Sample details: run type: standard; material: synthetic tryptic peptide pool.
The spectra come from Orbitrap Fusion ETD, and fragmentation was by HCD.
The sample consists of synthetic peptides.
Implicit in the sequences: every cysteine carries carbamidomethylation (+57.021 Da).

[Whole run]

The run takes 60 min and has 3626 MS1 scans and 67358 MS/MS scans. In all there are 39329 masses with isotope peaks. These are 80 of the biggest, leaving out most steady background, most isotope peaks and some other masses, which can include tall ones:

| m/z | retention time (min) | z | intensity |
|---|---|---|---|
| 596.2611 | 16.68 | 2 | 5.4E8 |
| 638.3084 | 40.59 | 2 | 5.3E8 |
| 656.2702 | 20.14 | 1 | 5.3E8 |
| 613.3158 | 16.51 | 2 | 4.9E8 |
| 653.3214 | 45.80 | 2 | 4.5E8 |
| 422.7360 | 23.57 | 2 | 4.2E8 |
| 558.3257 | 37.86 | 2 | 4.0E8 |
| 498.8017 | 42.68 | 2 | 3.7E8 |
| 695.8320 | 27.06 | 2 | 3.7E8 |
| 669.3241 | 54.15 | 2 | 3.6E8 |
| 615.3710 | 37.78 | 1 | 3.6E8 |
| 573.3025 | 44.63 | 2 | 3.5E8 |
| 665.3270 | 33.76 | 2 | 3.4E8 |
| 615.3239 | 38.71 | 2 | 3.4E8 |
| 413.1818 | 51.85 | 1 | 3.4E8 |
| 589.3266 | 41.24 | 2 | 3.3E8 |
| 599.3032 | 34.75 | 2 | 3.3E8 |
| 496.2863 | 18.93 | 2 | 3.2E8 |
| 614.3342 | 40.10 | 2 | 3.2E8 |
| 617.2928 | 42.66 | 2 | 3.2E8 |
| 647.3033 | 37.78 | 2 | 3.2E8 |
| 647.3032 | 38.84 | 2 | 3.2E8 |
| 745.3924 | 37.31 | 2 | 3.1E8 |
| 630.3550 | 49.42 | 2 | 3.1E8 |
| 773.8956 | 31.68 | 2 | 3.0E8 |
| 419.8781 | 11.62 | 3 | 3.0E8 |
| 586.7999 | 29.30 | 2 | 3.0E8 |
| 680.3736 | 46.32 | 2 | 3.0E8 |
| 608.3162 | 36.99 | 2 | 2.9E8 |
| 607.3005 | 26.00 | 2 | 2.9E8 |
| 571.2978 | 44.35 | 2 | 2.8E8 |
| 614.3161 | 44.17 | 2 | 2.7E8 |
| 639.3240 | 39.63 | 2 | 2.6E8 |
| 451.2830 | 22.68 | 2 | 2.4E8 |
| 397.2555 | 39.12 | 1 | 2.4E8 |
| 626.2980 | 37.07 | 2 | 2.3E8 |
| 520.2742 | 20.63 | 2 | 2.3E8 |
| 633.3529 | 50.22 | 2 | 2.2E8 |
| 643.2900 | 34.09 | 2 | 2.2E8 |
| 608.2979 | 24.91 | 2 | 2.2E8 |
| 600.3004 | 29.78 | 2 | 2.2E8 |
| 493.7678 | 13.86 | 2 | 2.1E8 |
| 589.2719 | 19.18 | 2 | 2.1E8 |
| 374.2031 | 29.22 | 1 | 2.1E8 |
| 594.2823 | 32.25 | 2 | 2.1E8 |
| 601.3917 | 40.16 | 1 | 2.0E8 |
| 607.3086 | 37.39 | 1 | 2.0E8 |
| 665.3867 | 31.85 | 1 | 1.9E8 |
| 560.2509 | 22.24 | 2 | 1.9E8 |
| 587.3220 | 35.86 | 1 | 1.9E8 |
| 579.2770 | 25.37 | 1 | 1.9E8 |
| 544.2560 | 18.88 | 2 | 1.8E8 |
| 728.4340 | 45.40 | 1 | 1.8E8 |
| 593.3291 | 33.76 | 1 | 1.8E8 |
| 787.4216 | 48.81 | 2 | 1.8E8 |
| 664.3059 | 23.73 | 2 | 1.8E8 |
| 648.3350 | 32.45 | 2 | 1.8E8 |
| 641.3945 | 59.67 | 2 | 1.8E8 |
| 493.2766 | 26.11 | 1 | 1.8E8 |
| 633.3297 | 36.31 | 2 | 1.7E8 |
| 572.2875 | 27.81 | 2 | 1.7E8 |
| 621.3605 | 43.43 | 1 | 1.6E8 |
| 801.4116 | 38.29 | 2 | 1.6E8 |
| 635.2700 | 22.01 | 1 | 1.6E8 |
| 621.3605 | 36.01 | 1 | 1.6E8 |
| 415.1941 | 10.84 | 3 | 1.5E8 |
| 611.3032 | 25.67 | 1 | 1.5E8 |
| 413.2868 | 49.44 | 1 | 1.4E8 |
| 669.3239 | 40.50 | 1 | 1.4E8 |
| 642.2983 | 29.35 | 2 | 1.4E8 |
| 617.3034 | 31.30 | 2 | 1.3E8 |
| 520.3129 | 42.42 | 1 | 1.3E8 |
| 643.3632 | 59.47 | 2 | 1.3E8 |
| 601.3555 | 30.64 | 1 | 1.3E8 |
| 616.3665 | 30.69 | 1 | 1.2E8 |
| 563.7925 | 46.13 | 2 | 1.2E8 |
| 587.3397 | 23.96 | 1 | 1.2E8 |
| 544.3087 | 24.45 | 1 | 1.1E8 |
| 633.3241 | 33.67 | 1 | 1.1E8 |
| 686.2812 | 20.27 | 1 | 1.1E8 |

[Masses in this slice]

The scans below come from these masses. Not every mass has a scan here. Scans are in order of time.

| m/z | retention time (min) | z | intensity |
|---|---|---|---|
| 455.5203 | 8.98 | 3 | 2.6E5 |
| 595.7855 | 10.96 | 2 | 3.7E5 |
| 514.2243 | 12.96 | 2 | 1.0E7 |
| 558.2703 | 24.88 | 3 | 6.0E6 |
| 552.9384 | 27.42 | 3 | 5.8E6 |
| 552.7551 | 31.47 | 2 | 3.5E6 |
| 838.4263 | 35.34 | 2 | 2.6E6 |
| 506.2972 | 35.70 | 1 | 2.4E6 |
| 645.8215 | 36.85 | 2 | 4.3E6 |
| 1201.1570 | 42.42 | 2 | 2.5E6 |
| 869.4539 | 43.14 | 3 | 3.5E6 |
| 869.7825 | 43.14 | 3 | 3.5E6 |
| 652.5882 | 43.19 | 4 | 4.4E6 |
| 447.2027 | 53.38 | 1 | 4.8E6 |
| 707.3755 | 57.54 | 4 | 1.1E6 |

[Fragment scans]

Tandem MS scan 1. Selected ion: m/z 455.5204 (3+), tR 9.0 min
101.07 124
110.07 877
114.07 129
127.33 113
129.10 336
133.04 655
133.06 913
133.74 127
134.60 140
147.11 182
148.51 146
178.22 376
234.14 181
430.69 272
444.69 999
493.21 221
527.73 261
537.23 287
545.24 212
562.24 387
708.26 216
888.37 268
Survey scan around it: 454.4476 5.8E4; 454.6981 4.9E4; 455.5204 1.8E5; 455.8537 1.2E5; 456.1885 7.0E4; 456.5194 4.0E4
Identified fragments: 133.06 y2 +GG | 888.37 b7 | 444.69 b7++ | 493.21 b8++ +P | 527.73 b9-H2O++ | 101.07 immonium Q | 110.07 immonium H | 133.04 immonium C(cam)
Rank 1: VQHPHECPSCGG
Assignment confidence: probable, 85%
Lower-ranked matches: none

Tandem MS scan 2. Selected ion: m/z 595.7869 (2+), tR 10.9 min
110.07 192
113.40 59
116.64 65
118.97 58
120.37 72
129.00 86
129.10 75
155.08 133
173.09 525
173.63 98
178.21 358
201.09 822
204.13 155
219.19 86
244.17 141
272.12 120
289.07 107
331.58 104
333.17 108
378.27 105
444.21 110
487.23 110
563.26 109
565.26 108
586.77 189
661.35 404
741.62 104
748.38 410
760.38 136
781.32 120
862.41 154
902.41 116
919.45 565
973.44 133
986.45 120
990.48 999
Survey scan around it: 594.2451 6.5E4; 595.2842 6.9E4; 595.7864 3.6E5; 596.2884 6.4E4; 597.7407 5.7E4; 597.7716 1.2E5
Identified fragments: 204.13 y2 +GK | 333.17 y3 +E | 661.35 y6 +SIQ | 748.38 y7 +S | 862.41 y8 +N | 919.45 y9 +G | 990.48 y10 +A | 201.09 b2 +AE | 272.12 b3 +A | 129.10 y1-H2O | 444.21 y4-NH3 | 902.41 y9-NH3 | 973.44 y10-NH3 | 487.23 y10-NH3++ | 173.09 a2 | 586.77 prec-H2O++
Rank 1: AEAGNSSIQEGK
Assignment confidence: confident, 99%
Lower-ranked matches: none

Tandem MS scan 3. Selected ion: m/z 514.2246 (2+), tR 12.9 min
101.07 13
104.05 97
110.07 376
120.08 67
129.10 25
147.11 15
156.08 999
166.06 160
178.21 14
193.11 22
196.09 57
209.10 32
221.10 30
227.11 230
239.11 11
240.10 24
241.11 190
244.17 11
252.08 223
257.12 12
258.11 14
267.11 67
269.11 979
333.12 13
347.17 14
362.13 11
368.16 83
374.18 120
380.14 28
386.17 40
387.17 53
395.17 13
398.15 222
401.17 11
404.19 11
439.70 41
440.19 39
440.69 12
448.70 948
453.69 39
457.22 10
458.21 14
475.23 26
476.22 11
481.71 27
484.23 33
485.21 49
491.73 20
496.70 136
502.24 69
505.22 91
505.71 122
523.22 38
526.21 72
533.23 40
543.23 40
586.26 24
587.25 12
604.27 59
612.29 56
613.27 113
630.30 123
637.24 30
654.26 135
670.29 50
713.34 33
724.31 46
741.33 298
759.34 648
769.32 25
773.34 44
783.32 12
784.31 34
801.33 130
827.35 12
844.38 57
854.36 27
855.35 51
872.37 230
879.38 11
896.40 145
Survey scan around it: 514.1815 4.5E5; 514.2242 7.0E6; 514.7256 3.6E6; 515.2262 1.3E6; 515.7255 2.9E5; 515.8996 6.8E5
Identified fragments: 156.08 y1 +H | 227.11 y2 +A | 374.18 y3 +F | 502.24 y4 +Q | 630.30 y5 +Q | 759.34 y6 +E | 896.40 y7 +H | 448.70 y7++ | 269.11 b2 +MH | 398.15 b3 +E | 526.21 b4 +Q | 654.26 b5 +Q | 801.33 b6 +F | 401.17 b6++ | 872.37 b7 +A | 209.10 y2-H2O | 484.23 y4-H2O | 485.21 y4-NH3 | 613.27 y5-NH3 | 741.33 y6-H2O | 879.38 y7-NH3 | 439.70 y7-H2O++ | 440.19 y7-NH3++ | 380.14 b3-H2O | 637.24 b5-NH3 | 783.32 b6-H2O | 784.31 b6-NH3 | 854.36 b7-H2O | 855.35 b7-NH3 | 241.11 a2 | 773.34 a6 | 844.38 a7 | 505.22 prec-H2O++ | 505.71 prec-NH3++ | 239.11 internal HE-CO | 240.10 internal EQ-H2O | 257.12 internal QQ | 258.11 internal EQ | 267.11 internal HE | 347.17 internal QFA | 368.16 internal EQQ-H2O | 386.17 internal EQQ | 395.17 internal HEQ | 404.19 internal QQF | 475.23 internal QQFA | 523.22 internal HEQQ | 533.23 internal EQQF | 101.07 immonium Q | 104.05 immonium M | 110.07 immonium H | 120.08 immonium F | 440.69 y7-NH3++ iso1
Rank 1: MHEQQFAH
Assignment confidence: confident, 99%
Lower-ranked matches: none

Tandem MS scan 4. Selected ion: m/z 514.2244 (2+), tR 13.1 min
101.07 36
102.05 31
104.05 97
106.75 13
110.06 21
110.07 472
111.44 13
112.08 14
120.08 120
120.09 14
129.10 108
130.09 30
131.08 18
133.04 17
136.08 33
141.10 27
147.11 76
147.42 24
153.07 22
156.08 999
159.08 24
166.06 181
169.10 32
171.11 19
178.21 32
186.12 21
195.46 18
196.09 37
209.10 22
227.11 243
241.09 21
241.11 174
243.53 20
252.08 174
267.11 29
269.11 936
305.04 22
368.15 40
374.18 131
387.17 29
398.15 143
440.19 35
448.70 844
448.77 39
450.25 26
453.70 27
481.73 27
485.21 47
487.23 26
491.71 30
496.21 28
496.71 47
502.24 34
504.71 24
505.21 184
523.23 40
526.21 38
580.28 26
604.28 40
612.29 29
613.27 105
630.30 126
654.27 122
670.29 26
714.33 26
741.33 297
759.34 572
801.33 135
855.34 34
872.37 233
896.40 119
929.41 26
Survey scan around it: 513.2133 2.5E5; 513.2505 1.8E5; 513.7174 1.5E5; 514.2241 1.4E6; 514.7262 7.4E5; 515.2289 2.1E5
Same precursor as scan 3 and at about the same time. The peaks in common include that scan's y1, y2, y3, y4, y5, y6, y7 and y7++.
Identified fragments: 156.08 y1 +H | 227.11 y2 +A | 374.18 y3 +F | 502.24 y4 +Q | 630.30 y5 +Q | 759.34 y6 +E | 896.40 y7 +H | 448.70 y7++ | 269.11 b2 +MH | 398.15 b3 +E | 526.21 b4 +Q | 654.27 b5 +Q | 801.33 b6 +F | 872.37 b7 +A | 209.10 y2-H2O | 485.21 y4-NH3 | 613.27 y5-NH3 | 741.33 y6-H2O | 440.19 y7-NH3++ | 855.34 b7-NH3 | 241.11 a2 | 267.11 internal HE | 523.23 internal HEQQ | 101.07 immonium Q | 102.05 immonium E | 104.05 immonium M | 110.07 immonium H | 120.08 immonium F
Rank 1: MHEQQFAH
Assignment confidence: confident, 99%
Lower-ranked matches: none

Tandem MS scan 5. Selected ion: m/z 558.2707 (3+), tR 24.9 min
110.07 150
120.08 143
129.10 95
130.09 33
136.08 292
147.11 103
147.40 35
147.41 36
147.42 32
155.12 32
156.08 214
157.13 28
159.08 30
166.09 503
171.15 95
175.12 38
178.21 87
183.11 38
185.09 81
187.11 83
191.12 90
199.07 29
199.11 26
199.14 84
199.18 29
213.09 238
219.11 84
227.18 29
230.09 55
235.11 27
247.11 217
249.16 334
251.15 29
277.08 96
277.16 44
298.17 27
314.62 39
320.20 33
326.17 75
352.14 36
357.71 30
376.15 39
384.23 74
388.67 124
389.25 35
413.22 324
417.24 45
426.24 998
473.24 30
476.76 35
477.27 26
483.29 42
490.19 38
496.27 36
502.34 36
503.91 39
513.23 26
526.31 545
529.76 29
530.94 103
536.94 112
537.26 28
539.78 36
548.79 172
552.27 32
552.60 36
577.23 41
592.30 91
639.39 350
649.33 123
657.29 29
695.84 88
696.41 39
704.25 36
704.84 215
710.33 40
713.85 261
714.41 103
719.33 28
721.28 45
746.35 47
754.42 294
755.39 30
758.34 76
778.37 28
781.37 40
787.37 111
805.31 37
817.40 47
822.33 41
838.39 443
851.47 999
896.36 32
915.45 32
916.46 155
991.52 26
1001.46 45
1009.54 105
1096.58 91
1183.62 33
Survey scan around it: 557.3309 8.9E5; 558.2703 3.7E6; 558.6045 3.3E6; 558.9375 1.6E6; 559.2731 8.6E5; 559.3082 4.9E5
Identified fragments: 156.08 y1 +H | 413.22 y3 +TR | 526.31 y4 +L | 639.39 y5 +I | 320.20 y5++ | 754.42 y6 +D | 851.47 y7 +P | 426.24 y7++ | 476.76 y8++ +T | 1009.54 y9 +G | 1096.58 y10 +S | 548.79 y10++ | 1183.62 y11 +S | 592.30 y11++ | 649.33 y12++ +N | 713.85 y13++ +E | 787.37 y14++ +M(+15.99) | 247.11 b2 +VM(+15.99) | 376.15 b3 +E | 490.19 b4 +N | 577.23 b5 +S | 721.28 b7 +SG | 822.33 b8 +T | 417.24 y7-H2O++ | 991.52 y9-H2O | 496.27 y9-H2O++ | 539.78 y10-H2O++ | 704.84 y13-H2O++ | 778.37 y14-H2O++ | 183.11 b2-CH4SO | 513.23 b5-CH4SO | 657.29 b7-CH4SO | 704.25 b7-NH3 | 758.34 b8-CH4SO | 805.31 b8-NH3 | 219.11 a2 | 536.94 prec-CH4SO+++ | 552.27 prec-H2O+++ | 552.60 prec-NH3+++ | 159.08 internal GT | 185.09 internal PD-CO | 199.11 internal TP | 199.18 internal IL-CO | 213.09 internal PD | 227.18 internal IL | 277.08 internal M(+15.99)E | 326.17 internal PDI | 696.41 internal PDILTR | 110.07 immonium H | 477.27 y8++ iso1
Rank 1: VM(+15.99)ENSSGTPDILTRH
Assignment confidence: confident, 99%
Lower-ranked matches: none

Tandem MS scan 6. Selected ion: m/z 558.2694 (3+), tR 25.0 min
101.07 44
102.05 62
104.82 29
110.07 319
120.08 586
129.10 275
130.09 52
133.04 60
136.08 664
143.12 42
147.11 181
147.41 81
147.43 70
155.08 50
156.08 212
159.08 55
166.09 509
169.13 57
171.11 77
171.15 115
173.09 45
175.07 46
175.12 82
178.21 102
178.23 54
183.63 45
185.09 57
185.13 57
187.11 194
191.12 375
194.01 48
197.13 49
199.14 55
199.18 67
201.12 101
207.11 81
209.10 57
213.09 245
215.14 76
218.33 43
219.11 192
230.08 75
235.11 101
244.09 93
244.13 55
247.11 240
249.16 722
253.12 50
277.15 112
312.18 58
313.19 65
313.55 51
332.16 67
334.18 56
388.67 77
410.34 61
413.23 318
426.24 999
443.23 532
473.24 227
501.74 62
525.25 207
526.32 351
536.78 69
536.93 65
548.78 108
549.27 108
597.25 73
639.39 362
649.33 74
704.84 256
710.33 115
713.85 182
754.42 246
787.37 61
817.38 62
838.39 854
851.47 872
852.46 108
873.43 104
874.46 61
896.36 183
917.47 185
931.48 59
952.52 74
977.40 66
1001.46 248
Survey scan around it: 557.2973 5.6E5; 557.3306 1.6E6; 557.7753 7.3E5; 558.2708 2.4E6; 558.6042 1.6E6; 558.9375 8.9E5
The same precursor as scan 5 and at about the same time. The peaks in common include that scan's y4, y5, y6, y7, y7++, y12++, y13++ and y14++.
Identified fragments: 156.08 y1 +H | 312.18 y2 +R | 413.23 y3 +T | 207.11 y3++ | 526.32 y4 +L | 639.39 y5 +I | 754.42 y6 +D | 851.47 y7 +P | 426.24 y7++ | 952.52 y8 +T | 649.33 y12++ | 713.85 y13++ +E | 787.37 y14++ +M(+15.99) | 525.25 y14+++ | 247.11 b2 +VM(+15.99) | 704.84 y13-H2O++ | 219.11 a2 | 536.93 prec-CH4SO+++ | 102.05 immonium E | 110.07 immonium H | 852.46 y7 iso1
Rank 1: VM(+15.99)ENSSGTPDILTRH
Assignment confidence: confident, 99%
Lower-ranked matches: none

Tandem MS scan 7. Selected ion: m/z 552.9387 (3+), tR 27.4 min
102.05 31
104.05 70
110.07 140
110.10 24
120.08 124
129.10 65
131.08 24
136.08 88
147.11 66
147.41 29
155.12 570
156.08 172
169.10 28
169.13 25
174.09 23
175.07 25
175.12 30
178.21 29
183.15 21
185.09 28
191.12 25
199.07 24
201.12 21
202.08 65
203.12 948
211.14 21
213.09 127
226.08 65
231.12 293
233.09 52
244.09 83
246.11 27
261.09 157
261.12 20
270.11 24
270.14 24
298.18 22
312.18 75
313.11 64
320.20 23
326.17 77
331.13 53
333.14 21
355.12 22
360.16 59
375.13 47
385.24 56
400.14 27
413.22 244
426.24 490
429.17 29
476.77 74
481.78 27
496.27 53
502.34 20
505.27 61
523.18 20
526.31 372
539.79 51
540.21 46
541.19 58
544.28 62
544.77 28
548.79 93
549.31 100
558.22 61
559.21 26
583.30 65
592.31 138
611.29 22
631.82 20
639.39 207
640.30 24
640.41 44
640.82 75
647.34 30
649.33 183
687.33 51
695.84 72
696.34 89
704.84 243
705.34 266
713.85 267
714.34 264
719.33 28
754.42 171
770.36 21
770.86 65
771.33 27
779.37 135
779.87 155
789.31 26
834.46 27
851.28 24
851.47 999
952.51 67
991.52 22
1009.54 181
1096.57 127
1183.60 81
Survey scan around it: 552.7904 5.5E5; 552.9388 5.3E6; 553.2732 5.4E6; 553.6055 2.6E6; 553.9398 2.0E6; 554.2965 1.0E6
Relative to scan 6, this peptide measures about 15.99 Da lighter. Recurring here: that scan's y4, y5, y6, y7, y7++, y8, y12++ and y13++. Shifted by that mass, divided by the ion's charge: that scan's b2 to 231.12, y14++ to 779.37.
Identified fragments: 156.08 y1 +H | 312.18 y2 +R | 413.22 y3 +T | 526.31 y4 +L | 639.39 y5 +I | 320.20 y5++ | 754.42 y6 +D | 851.47 y7 +P | 426.24 y7++ | 952.51 y8 +T | 476.77 y8++ | 1009.54 y9 +G | 505.27 y9++ | 1096.57 y10 +S | 548.79 y10++ | 1183.60 y11 +S | 592.31 y11++ | 649.33 y12++ +N | 713.85 y13++ +E | 779.37 y14++ +M | 231.12 b2 +VM | 360.16 b3 +E | 834.46 y7-NH3 | 991.52 y9-H2O | 496.27 y9-H2O++ | 539.79 y10-H2O++ | 583.30 y11-H2O++ | 640.82 y12-NH3++ | 704.84 y13-H2O++ | 705.34 y13-NH3++ | 770.36 y14-H2O++ | 770.86 y14-NH3++ | 789.31 b8-NH3 | 203.12 a2 | 174.09 internal NS-CO | 175.07 internal SS | 185.09 internal PD-CO | 202.08 internal NS | 213.09 internal PD | 226.08 internal EN-H2O | 233.09 internal ME-CO | 244.09 internal EN | 246.11 internal SGT | 261.09 internal ME | 313.11 internal ENS-H2O | 326.17 internal PDI | 331.13 internal ENS | 333.14 internal SSGT | 375.13 internal MEN | 102.05 immonium E | 104.05 immonium M | 110.07 immonium H | 714.34 y13++ iso1 | 779.87 y14++ iso1
Rank 1: VMENSSGTPDILTRH
Assignment confidence: confident, 99%
Lower-ranked matches: none

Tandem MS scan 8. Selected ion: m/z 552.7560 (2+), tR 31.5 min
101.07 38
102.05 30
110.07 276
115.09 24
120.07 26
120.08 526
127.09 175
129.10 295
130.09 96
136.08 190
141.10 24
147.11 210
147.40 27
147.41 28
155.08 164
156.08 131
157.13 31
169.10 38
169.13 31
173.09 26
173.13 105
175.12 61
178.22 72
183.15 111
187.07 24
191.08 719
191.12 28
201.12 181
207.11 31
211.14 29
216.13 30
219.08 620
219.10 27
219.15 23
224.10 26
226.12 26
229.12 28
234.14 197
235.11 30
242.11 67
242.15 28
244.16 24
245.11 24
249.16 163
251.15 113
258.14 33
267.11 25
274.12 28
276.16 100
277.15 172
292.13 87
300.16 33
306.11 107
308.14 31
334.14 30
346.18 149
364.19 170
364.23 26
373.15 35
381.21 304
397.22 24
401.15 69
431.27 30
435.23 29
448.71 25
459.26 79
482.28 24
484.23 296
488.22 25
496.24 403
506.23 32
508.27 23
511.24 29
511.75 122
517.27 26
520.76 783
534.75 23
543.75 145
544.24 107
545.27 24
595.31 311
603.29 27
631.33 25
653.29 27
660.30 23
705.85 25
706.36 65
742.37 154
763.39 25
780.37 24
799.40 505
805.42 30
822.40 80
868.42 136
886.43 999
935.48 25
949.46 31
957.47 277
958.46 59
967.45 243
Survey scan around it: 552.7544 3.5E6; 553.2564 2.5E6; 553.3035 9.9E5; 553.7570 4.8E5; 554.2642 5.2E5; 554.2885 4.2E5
Identified fragments: 147.11 y1 +K | 234.14 y2 +S | 381.21 y3 +F | 496.24 y4 +D | 595.31 y5 +V | 742.37 y6 +F | 799.40 y7 +G | 886.43 y8 +S | 957.47 y9 +A | 219.08 b2 +M(+15.99)A | 306.11 b3 +S | 129.10 y1-H2O | 130.09 y1-NH3 | 216.13 y2-H2O | 364.19 y3-NH3 | 868.42 y8-H2O | 155.08 b2-CH4SO | 242.11 b3-CH4SO | 545.27 b6-CH4SO | 660.30 b7-CH4SO | 191.08 a2 | 520.76 prec-CH4SO++ | 543.75 prec-H2O++ | 544.24 prec-NH3++ | 207.11 internal FS-CO | 235.11 internal FS | 274.12 internal SGF-H2O | 292.13 internal SGF | 120.08 immonium F | 958.46 y9 iso1
Rank 1: M(+15.99)ASGFVDFSK
Assignment confidence: confident, 99%
Lower-ranked matches: none

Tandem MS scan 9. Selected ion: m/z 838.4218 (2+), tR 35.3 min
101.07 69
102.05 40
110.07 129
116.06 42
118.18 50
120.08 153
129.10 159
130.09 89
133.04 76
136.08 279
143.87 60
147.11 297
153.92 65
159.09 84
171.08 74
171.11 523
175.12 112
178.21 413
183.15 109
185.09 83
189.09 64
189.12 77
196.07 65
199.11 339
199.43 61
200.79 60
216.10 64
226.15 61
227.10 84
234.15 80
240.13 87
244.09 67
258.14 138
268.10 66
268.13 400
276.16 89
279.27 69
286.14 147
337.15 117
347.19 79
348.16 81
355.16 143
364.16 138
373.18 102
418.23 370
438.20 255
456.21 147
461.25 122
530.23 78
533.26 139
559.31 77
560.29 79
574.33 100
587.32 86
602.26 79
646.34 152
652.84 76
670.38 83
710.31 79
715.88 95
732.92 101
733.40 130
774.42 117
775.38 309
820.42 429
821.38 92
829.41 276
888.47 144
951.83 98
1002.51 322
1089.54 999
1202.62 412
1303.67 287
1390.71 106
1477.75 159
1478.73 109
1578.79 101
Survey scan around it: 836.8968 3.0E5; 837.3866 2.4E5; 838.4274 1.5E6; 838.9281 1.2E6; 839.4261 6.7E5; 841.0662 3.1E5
Identified fragments: 147.11 y1 +K | 276.16 y2 +E | 347.19 y3 +A | 418.23 y4 +A | 533.26 y5 +D | 646.34 y6 +L | 775.38 y7 +E | 888.47 y8 +L | 1002.51 y9 +N | 1089.54 y10 +S | 1202.62 y11 +L | 1303.67 y12 +T | 1390.71 y13 +S | 1477.75 y14 +S | 1578.79 y15 +T | 199.11 b2 +PT | 286.14 b3 +S | 373.18 b4 +S | 587.32 b6 +TL | 129.10 y1-H2O | 130.09 y1-NH3 | 268.13 b3-H2O | 355.16 b4-H2O | 456.21 b5-H2O | 171.11 a2 | 258.14 a3 | 559.31 a6 | 829.41 prec-H2O++ | 171.08 internal TS-H2O | 189.09 internal TS | 102.05 immonium E | 1478.73 y14 iso1
Rank 1: PTSSTLSNLELDAAEK
Assignment confidence: confident, 99%
Lower-ranked matches: none

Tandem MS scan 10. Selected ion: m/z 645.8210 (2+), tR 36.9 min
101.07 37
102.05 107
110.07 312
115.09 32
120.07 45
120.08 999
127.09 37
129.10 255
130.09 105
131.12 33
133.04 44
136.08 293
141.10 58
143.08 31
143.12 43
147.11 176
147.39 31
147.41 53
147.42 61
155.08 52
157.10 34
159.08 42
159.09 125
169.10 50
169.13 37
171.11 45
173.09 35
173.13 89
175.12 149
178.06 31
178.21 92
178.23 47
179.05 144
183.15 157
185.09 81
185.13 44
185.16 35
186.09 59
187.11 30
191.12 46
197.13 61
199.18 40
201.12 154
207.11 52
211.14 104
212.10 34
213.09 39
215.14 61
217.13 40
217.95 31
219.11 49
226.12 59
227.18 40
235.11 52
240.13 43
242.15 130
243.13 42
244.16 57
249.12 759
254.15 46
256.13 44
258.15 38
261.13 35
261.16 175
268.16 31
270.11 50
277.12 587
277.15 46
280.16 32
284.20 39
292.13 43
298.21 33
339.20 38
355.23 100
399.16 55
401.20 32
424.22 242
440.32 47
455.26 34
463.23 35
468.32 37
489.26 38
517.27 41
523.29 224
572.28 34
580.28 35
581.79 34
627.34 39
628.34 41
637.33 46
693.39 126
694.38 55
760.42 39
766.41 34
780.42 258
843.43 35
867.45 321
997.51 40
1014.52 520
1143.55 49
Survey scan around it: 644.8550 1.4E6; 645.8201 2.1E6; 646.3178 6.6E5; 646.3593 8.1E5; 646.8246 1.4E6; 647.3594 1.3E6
Identified fragments: 147.11 y1 +K | 261.16 y2 +N | 424.22 y3 +Y | 523.29 y4 +V | 693.39 y6 +GI | 780.42 y7 +S | 1014.52 y9 +FS | 1143.55 y10 +E | 572.28 y10++ | 277.12 b2 +FE | 129.10 y1-H2O | 130.09 y1-NH3 | 997.51 y9-NH3 | 249.12 a2 | 143.12 internal GI-CO | 171.11 internal GI | 207.11 internal FS-CO | 235.11 internal FS | 240.13 internal SGI-H2O | 258.15 internal SGI | 102.05 immonium E | 120.08 immonium F | 136.08 immonium Y
Rank 1: FEFSSGIVYNK
Assignment confidence: confident, 99%
Lower-ranked matches: none

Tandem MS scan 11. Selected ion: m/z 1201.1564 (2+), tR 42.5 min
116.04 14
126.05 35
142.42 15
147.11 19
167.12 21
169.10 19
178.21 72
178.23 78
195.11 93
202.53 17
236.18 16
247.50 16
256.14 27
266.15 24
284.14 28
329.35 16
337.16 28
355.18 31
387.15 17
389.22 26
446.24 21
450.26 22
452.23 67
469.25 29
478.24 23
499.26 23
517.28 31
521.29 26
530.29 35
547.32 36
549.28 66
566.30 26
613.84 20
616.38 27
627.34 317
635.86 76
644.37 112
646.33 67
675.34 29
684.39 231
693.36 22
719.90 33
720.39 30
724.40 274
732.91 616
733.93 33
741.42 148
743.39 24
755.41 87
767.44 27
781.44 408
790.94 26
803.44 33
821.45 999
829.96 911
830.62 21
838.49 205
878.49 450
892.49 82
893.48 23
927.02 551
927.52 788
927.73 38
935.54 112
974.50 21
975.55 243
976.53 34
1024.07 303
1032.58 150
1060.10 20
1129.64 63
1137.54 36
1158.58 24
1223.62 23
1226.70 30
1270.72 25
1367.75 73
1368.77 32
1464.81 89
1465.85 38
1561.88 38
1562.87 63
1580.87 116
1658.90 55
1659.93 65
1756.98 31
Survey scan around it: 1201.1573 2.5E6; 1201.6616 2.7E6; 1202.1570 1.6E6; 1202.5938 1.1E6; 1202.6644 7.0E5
Identified fragments: 147.11 y1 +K | 530.29 y6 | 627.34 y7 +P | 724.40 y8 +P | 821.45 y9 +P | 892.49 y10 +A | 1270.72 y14 | 635.86 y14++ | 1367.75 y15 +P | 684.39 y15++ | 1464.81 y16 +P | 732.91 y16++ | 1561.88 y17 +P | 781.44 y17++ | 829.96 y18++ +P | 878.49 y19++ +P | 927.02 y20++ +P | 975.55 y21++ +P | 1024.07 y22++ +P | 284.14 b2 +WP | 355.18 b3 +A | 452.23 b4 +P | 549.28 b5 +P | 646.33 b6 +P | 743.39 b7 +P | 1580.87 b16 | 803.44 y9-H2O | 337.16 b3-H2O | 256.14 a2 | 521.29 a5 | 167.12 internal PP-CO | 169.10 internal PA | 195.11 internal PP | 266.15 internal PAP | 389.22 internal PPPP | 446.24 internal PPPPG | 450.26 internal PPLAA | 517.28 internal PPPPGA | 547.32 internal PPPLAA | 893.48 y10 iso1 | 927.52 y20++ iso1 | 1368.77 y15 iso1 | 1562.87 y17 iso1
Rank 1: WPAPPPPPPPPPPLAAPPPPGASAK
Assignment confidence: confident, 98%
Lower-ranked matches: none

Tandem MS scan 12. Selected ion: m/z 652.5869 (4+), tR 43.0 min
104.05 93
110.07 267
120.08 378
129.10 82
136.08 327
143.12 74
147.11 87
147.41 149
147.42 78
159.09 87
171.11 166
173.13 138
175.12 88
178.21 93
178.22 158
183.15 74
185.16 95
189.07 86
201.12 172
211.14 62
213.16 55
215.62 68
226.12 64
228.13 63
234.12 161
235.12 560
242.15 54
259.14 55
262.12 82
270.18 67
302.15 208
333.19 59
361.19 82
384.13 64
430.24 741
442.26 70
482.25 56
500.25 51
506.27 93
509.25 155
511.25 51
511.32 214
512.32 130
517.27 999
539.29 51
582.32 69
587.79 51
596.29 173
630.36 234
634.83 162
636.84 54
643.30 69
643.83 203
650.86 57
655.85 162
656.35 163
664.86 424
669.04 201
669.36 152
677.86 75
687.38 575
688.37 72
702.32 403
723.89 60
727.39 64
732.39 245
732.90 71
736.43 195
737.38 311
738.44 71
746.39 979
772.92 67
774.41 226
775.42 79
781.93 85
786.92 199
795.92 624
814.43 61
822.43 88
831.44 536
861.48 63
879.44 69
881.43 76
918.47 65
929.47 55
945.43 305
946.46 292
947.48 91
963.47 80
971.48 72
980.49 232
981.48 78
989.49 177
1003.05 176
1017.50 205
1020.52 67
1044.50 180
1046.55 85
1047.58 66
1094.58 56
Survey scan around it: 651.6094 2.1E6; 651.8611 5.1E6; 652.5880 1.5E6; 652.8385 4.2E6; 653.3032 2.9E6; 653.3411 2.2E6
Identified fragments: 175.12 y1 +R | 333.19 y3 +SA | 430.24 y4 +P | 215.62 y4++ | 517.27 y5 +S | 259.14 y5++ | 630.36 y6 +L | 687.38 y7 +G | 774.41 y8 +S | 831.44 y9 +G | 946.46 y10 +N(+0.98) | 1017.50 y11 +A | 509.25 y11++ | 235.12 b2 +HP | 506.27 b9++ | 664.86 b12++ +LGF | 746.39 b13++ +Y | 795.92 b14++ +V | 989.49 b19++ | 669.36 y7-H2O | 582.32 b11-H2O++ | 655.85 b12-H2O++ | 737.38 b13-H2O++ | 786.92 b14-H2O++ | 822.43 b15-H2O++ | 980.49 b19-H2O++ | 143.12 internal LG-CO | 171.11 internal LG | 173.13 internal LS-CO | 183.15 internal LP-CO | 201.12 internal LS | 211.14 internal LP | 242.15 internal LQ | 110.07 immonium H | 120.08 immonium F | 136.08 immonium Y | 656.35 b12-H2O++ iso1 | 688.37 y7 iso1 | 775.42 y8 iso1
Rank 1: HPSTLQLPHLGFYVAN(+0.98)GSGLSPSAR
Assignment confidence: confident, 98%
Lower-ranked matches: none

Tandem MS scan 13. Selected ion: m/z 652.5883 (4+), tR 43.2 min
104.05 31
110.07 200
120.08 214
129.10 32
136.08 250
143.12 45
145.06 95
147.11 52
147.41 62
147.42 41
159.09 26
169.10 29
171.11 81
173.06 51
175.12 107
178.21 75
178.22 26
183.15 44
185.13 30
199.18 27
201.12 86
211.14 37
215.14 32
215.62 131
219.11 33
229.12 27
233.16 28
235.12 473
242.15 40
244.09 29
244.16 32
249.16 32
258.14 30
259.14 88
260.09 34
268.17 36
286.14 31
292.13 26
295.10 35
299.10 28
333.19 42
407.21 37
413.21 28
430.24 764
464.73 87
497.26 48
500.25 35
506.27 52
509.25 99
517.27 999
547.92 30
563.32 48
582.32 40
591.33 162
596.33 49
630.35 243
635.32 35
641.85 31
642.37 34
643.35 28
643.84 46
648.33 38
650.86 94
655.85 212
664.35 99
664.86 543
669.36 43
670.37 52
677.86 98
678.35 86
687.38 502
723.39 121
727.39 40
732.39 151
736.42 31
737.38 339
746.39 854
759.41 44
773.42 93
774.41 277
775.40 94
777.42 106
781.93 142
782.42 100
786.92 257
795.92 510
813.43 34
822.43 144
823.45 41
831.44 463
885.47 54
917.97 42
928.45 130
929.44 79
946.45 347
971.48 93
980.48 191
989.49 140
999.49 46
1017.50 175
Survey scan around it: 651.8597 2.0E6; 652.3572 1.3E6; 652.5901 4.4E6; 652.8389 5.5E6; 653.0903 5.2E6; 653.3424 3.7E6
The same precursor as scan 12 and at about the same time. Shared peaks include that scan's y5++, y6, y7, y8, y9, y10, y11 and y11++.
Identified fragments: 175.12 y1 +R | 333.19 y3 +SA | 430.24 y4 +P | 215.62 y4++ | 517.27 y5 +S | 259.14 y5++ | 630.35 y6 +L | 687.38 y7 +G | 774.41 y8 +S | 831.44 y9 +G | 946.45 y10 +N(+0.98) | 1017.50 y11 +A | 509.25 y11++ | 235.12 b2 +HP | 664.35 b6 | 777.42 b7 +L | 506.27 b9++ +PH | 591.33 b11++ +LG | 664.86 b12++ +F | 746.39 b13++ +Y | 795.92 b14++ +V | 989.49 b19++ | 413.21 y4-NH3 | 500.25 y5-NH3 | 669.36 y7-H2O | 813.43 y9-H2O | 407.21 y9-H2O++ | 928.45 y10-H2O | 929.44 y10-NH3 | 464.73 y10-H2O++ | 999.49 y11-H2O | 759.41 b7-H2O | 497.26 b9-H2O++ | 582.32 b11-H2O++ | 655.85 b12-H2O++ | 737.38 b13-H2O++ | 786.92 b14-H2O++ | 822.43 b15-H2O++ | 980.48 b19-H2O++ | 648.33 prec-NH3++++ | 143.12 internal LG-CO | 145.06 internal GS | 171.11 internal LG | 173.06 internal N(+0.98)G | 183.15 internal LP-CO | 201.12 internal LS | 211.14 internal LP | 215.14 internal TL | 242.15 internal LQ | 244.09 internal AN(+0.98)G | 258.14 internal SGL | 260.09 internal N(+0.98)GS | 286.14 internal PST | 110.07 immonium H | 120.08 immonium F | 136.08 immonium Y | 775.40 y8 iso1
Rank 1: HPSTLQLPHLGFYVAN(+0.98)GSGLSPSAR
Assignment confidence: confident, 99%
Lower-ranked matches: none

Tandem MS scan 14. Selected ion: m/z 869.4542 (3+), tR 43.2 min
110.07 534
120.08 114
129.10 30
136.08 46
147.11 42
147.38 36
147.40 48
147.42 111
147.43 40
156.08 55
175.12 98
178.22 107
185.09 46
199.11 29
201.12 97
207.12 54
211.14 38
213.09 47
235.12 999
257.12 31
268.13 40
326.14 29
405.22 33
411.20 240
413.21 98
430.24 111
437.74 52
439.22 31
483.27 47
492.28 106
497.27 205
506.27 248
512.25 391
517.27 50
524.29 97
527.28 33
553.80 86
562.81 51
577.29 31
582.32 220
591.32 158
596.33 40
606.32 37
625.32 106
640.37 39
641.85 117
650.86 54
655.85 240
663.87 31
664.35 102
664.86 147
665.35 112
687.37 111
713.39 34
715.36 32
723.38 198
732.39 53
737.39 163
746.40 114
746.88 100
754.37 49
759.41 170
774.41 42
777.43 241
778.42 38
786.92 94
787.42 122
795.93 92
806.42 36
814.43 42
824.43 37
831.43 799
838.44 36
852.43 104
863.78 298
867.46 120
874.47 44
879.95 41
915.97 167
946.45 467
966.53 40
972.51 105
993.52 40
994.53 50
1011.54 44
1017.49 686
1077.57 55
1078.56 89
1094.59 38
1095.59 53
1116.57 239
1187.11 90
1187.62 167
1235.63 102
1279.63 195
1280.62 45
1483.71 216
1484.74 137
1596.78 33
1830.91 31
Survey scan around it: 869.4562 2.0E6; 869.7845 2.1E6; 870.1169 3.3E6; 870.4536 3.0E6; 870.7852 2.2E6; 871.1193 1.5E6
Against scan 12, this peptide measures about 0.98 Da lighter. The peaks in common include that scan's b13++, b14++, y1, y4, y5, y7, y8 and y9.
Identified fragments: 175.12 y1 +R | 430.24 y4 +PSA | 517.27 y5 +S | 687.37 y7 +GL | 774.41 y8 +S | 831.43 y9 +G | 235.12 b2 +HP | 664.35 b6 | 777.43 b7 +L | 874.47 b8 +P | 437.74 b8++ | 1011.54 b9 +H | 506.27 b9++ | 562.81 b10++ +L | 591.32 b11++ +G | 664.86 b12++ +F | 746.40 b13++ +Y | 795.93 b14++ +V | 413.21 y4-NH3 | 759.41 b7-H2O | 993.52 b9-H2O | 497.27 b9-H2O++ | 553.80 b10-H2O++ | 582.32 b11-H2O++ | 655.85 b12-H2O++ | 737.39 b13-H2O++ | 786.92 b14-H2O++ | 787.42 b14-NH3++ | 879.95 b16-NH3++ | 207.12 a2 | 863.78 prec-NH3+++ | 185.09 internal PS | 201.12 internal LS | 211.14 internal LP | 405.22 internal PHLG | 527.28 internal PSTLQ | 640.37 internal PSTLQL | 715.36 internal PHLGFY | 110.07 immonium H | 120.08 immonium F | 136.08 immonium Y | 665.35 b12++ iso1 | 778.42 b7 iso1
Rank 1: HPSTLQLPHLGFYVANGSGLSPSAR
Assignment confidence: confident, 99%
Lower-ranked matches: none

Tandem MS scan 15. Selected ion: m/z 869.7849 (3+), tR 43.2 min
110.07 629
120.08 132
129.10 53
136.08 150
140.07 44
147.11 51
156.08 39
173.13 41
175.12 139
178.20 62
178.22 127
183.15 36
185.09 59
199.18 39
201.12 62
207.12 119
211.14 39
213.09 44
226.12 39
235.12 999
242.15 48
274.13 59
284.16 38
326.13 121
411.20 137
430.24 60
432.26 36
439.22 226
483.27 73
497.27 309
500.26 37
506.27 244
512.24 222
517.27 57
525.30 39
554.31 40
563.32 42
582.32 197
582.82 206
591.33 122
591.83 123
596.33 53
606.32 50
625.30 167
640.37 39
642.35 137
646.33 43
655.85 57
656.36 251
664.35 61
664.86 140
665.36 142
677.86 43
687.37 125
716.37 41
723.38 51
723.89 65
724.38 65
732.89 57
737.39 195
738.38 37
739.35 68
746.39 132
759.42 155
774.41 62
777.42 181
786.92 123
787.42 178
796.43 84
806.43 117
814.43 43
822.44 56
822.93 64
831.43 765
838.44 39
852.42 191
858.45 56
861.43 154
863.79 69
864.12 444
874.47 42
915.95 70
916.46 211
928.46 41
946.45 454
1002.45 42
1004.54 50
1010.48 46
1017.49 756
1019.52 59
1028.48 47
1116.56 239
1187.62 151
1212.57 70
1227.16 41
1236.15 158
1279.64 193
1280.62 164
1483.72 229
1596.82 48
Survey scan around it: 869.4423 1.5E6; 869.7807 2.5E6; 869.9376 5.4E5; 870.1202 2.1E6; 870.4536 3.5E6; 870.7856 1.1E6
The same neutral mass as scan 13, in a different charge state and at about the same time. The peaks in common include scan 13's y1, y4, y5, y7, y8, y9, y10 and y11.
Identified fragments: 175.12 y1 +R | 430.24 y4 +PSA | 517.27 y5 +S | 687.37 y7 +GL | 774.41 y8 +S | 831.43 y9 +G | 946.45 y10 +N(+0.98) | 1017.49 y11 +A | 1116.56 y12 +V | 1279.64 y13 +Y | 1483.72 y15 +GF | 1596.82 y16 +L | 915.95 y18++ +PH | 235.12 b2 +HP | 664.35 b6 | 777.42 b7 +L | 874.47 b8 +P | 506.27 b9++ +H | 591.33 b11++ +LG | 664.86 b12++ +F | 746.39 b13++ +Y | 500.26 y5-NH3 | 814.43 y9-NH3 | 928.46 y10-H2O | 858.45 y17-H2O++ | 1227.16 y24-NH3++ | 646.33 b6-H2O | 759.42 b7-H2O | 497.27 b9-H2O++ | 554.31 b10-NH3++ | 582.32 b11-H2O++ | 582.82 b11-NH3++ | 655.85 b12-H2O++ | 656.36 b12-NH3++ | 737.39 b13-H2O++ | 786.92 b14-H2O++ | 787.42 b14-NH3++ | 822.44 b15-H2O++ | 822.93 b15-NH3++ | 207.12 a2 | 863.79 prec-H2O+++ | 864.12 prec-NH3+++ | 173.13 internal LS-CO | 183.15 internal LP-CO | 185.09 internal PS | 201.12 internal LS | 211.14 internal LP | 242.15 internal LQ | 640.37 internal PSTLQL | 110.07 immonium H | 120.08 immonium F | 136.08 immonium Y | 591.83 b11++ iso1 | 665.36 b12++ iso1
Rank 1: HPSTLQLPHLGFYVAN(+0.98)GSGLSPSAR
Assignment confidence: confident, 99%
Lower-ranked matches: none

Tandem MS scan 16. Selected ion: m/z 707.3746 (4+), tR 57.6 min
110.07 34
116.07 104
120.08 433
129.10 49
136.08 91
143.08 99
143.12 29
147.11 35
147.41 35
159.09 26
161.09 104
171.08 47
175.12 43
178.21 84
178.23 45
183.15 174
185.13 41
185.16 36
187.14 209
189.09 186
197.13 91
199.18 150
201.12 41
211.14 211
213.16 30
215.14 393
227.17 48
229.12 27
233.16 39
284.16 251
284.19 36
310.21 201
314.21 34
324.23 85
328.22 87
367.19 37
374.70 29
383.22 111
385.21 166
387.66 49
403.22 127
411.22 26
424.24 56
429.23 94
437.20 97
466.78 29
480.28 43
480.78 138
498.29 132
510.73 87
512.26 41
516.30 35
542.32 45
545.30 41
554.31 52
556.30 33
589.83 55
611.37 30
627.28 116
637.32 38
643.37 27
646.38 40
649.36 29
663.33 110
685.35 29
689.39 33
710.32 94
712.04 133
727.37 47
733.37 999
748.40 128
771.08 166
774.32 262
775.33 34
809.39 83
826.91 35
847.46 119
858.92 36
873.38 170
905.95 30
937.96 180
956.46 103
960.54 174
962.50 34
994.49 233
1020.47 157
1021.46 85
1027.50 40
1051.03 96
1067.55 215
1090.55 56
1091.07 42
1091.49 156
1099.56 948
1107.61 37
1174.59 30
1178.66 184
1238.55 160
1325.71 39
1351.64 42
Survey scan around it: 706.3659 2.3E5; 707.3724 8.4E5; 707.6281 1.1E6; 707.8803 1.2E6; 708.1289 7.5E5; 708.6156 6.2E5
Identified fragments: 175.12 y1 +R | 383.22 y3 +HA | 512.26 y4 +E | 627.28 y5 +D | 774.32 y6 +M(+15.99) | 387.66 y6++ | 873.38 y7 +V | 437.20 y7++ | 1020.47 y8 +F | 510.73 y8++ | 1091.49 y9 +A | 1238.55 y10 +F | 1351.64 y11 +I | 858.92 y14++ +HEV | 937.96 y16++ +GT | 994.49 y17++ +L | 663.33 y17+++ | 1051.03 y18++ +L | 1099.56 y19++ +P | 733.37 y19+++ | 771.08 y20+++ +I | 189.09 b2 +ST | 403.22 b4 +LT | 516.30 b5 +L | 710.32 y6-CH4SO | 809.39 y7-CH4SO | 956.46 y8-CH4SO | 1027.50 y9-CH4SO | 826.91 y14-CH4SO++ | 905.95 y16-CH4SO++ | 962.50 y17-CH4SO++ | 1067.55 y19-CH4SO++ | 1090.55 y19-H2O++ | 171.08 b2-H2O | 284.16 b3-H2O | 385.21 b4-H2O | 498.29 b5-H2O | 611.37 b6-H2O | 161.09 a2 | 183.15 internal IP-CO | 185.16 internal VI-CO | 187.14 internal TL-CO | 197.13 internal TL-H2O | 199.18 internal LI-CO | 201.12 internal EV-CO | 211.14 internal IP | 213.16 internal VI | 215.14 internal TL | 227.17 internal LI | 229.12 internal EV | 284.19 internal LLG | 310.21 internal LTL-H2O | 324.23 internal LIP | 328.22 internal LTL | 110.07 immonium H | 120.08 immonium F | 775.33 y6 iso1 | 1021.46 y8 iso1 | 1091.07 y19-H2O++ iso1
Rank 1: STLTLIPLLGTHEVIFAFVM(+15.99)DEHAR
Assignment confidence: confident, 99%
Lower-ranked matches: none

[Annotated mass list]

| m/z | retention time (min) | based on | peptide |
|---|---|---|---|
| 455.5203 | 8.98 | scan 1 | VQHPHECPSCGG |
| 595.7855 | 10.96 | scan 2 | AEAGNSSIQEGK |
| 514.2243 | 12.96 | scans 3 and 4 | MHEQQFAH |
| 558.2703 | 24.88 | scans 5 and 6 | VM(+15.99)ENSSGTPDILTRH |
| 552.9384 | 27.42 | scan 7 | VMENSSGTPDILTRH |
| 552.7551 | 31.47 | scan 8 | M(+15.99)ASGFVDFSK |
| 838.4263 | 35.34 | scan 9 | PTSSTLSNLELDAAEK |
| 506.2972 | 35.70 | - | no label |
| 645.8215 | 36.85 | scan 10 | FEFSSGIVYNK |
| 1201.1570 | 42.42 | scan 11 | WPAPPPPPPPPPPLAAPPPPGASAK |
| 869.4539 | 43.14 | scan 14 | HPSTLQLPHLGFYVANGSGLSPSAR |
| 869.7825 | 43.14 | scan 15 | HPSTLQLPHLGFYVAN(+0.98)GSGLSPSAR |
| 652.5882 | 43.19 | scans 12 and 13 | HPSTLQLPHLGFYVAN(+0.98)GSGLSPSAR |
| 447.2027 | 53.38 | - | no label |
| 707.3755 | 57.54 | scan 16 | STLTLIPLLGTHEVIFAFVM(+15.99)DEHAR |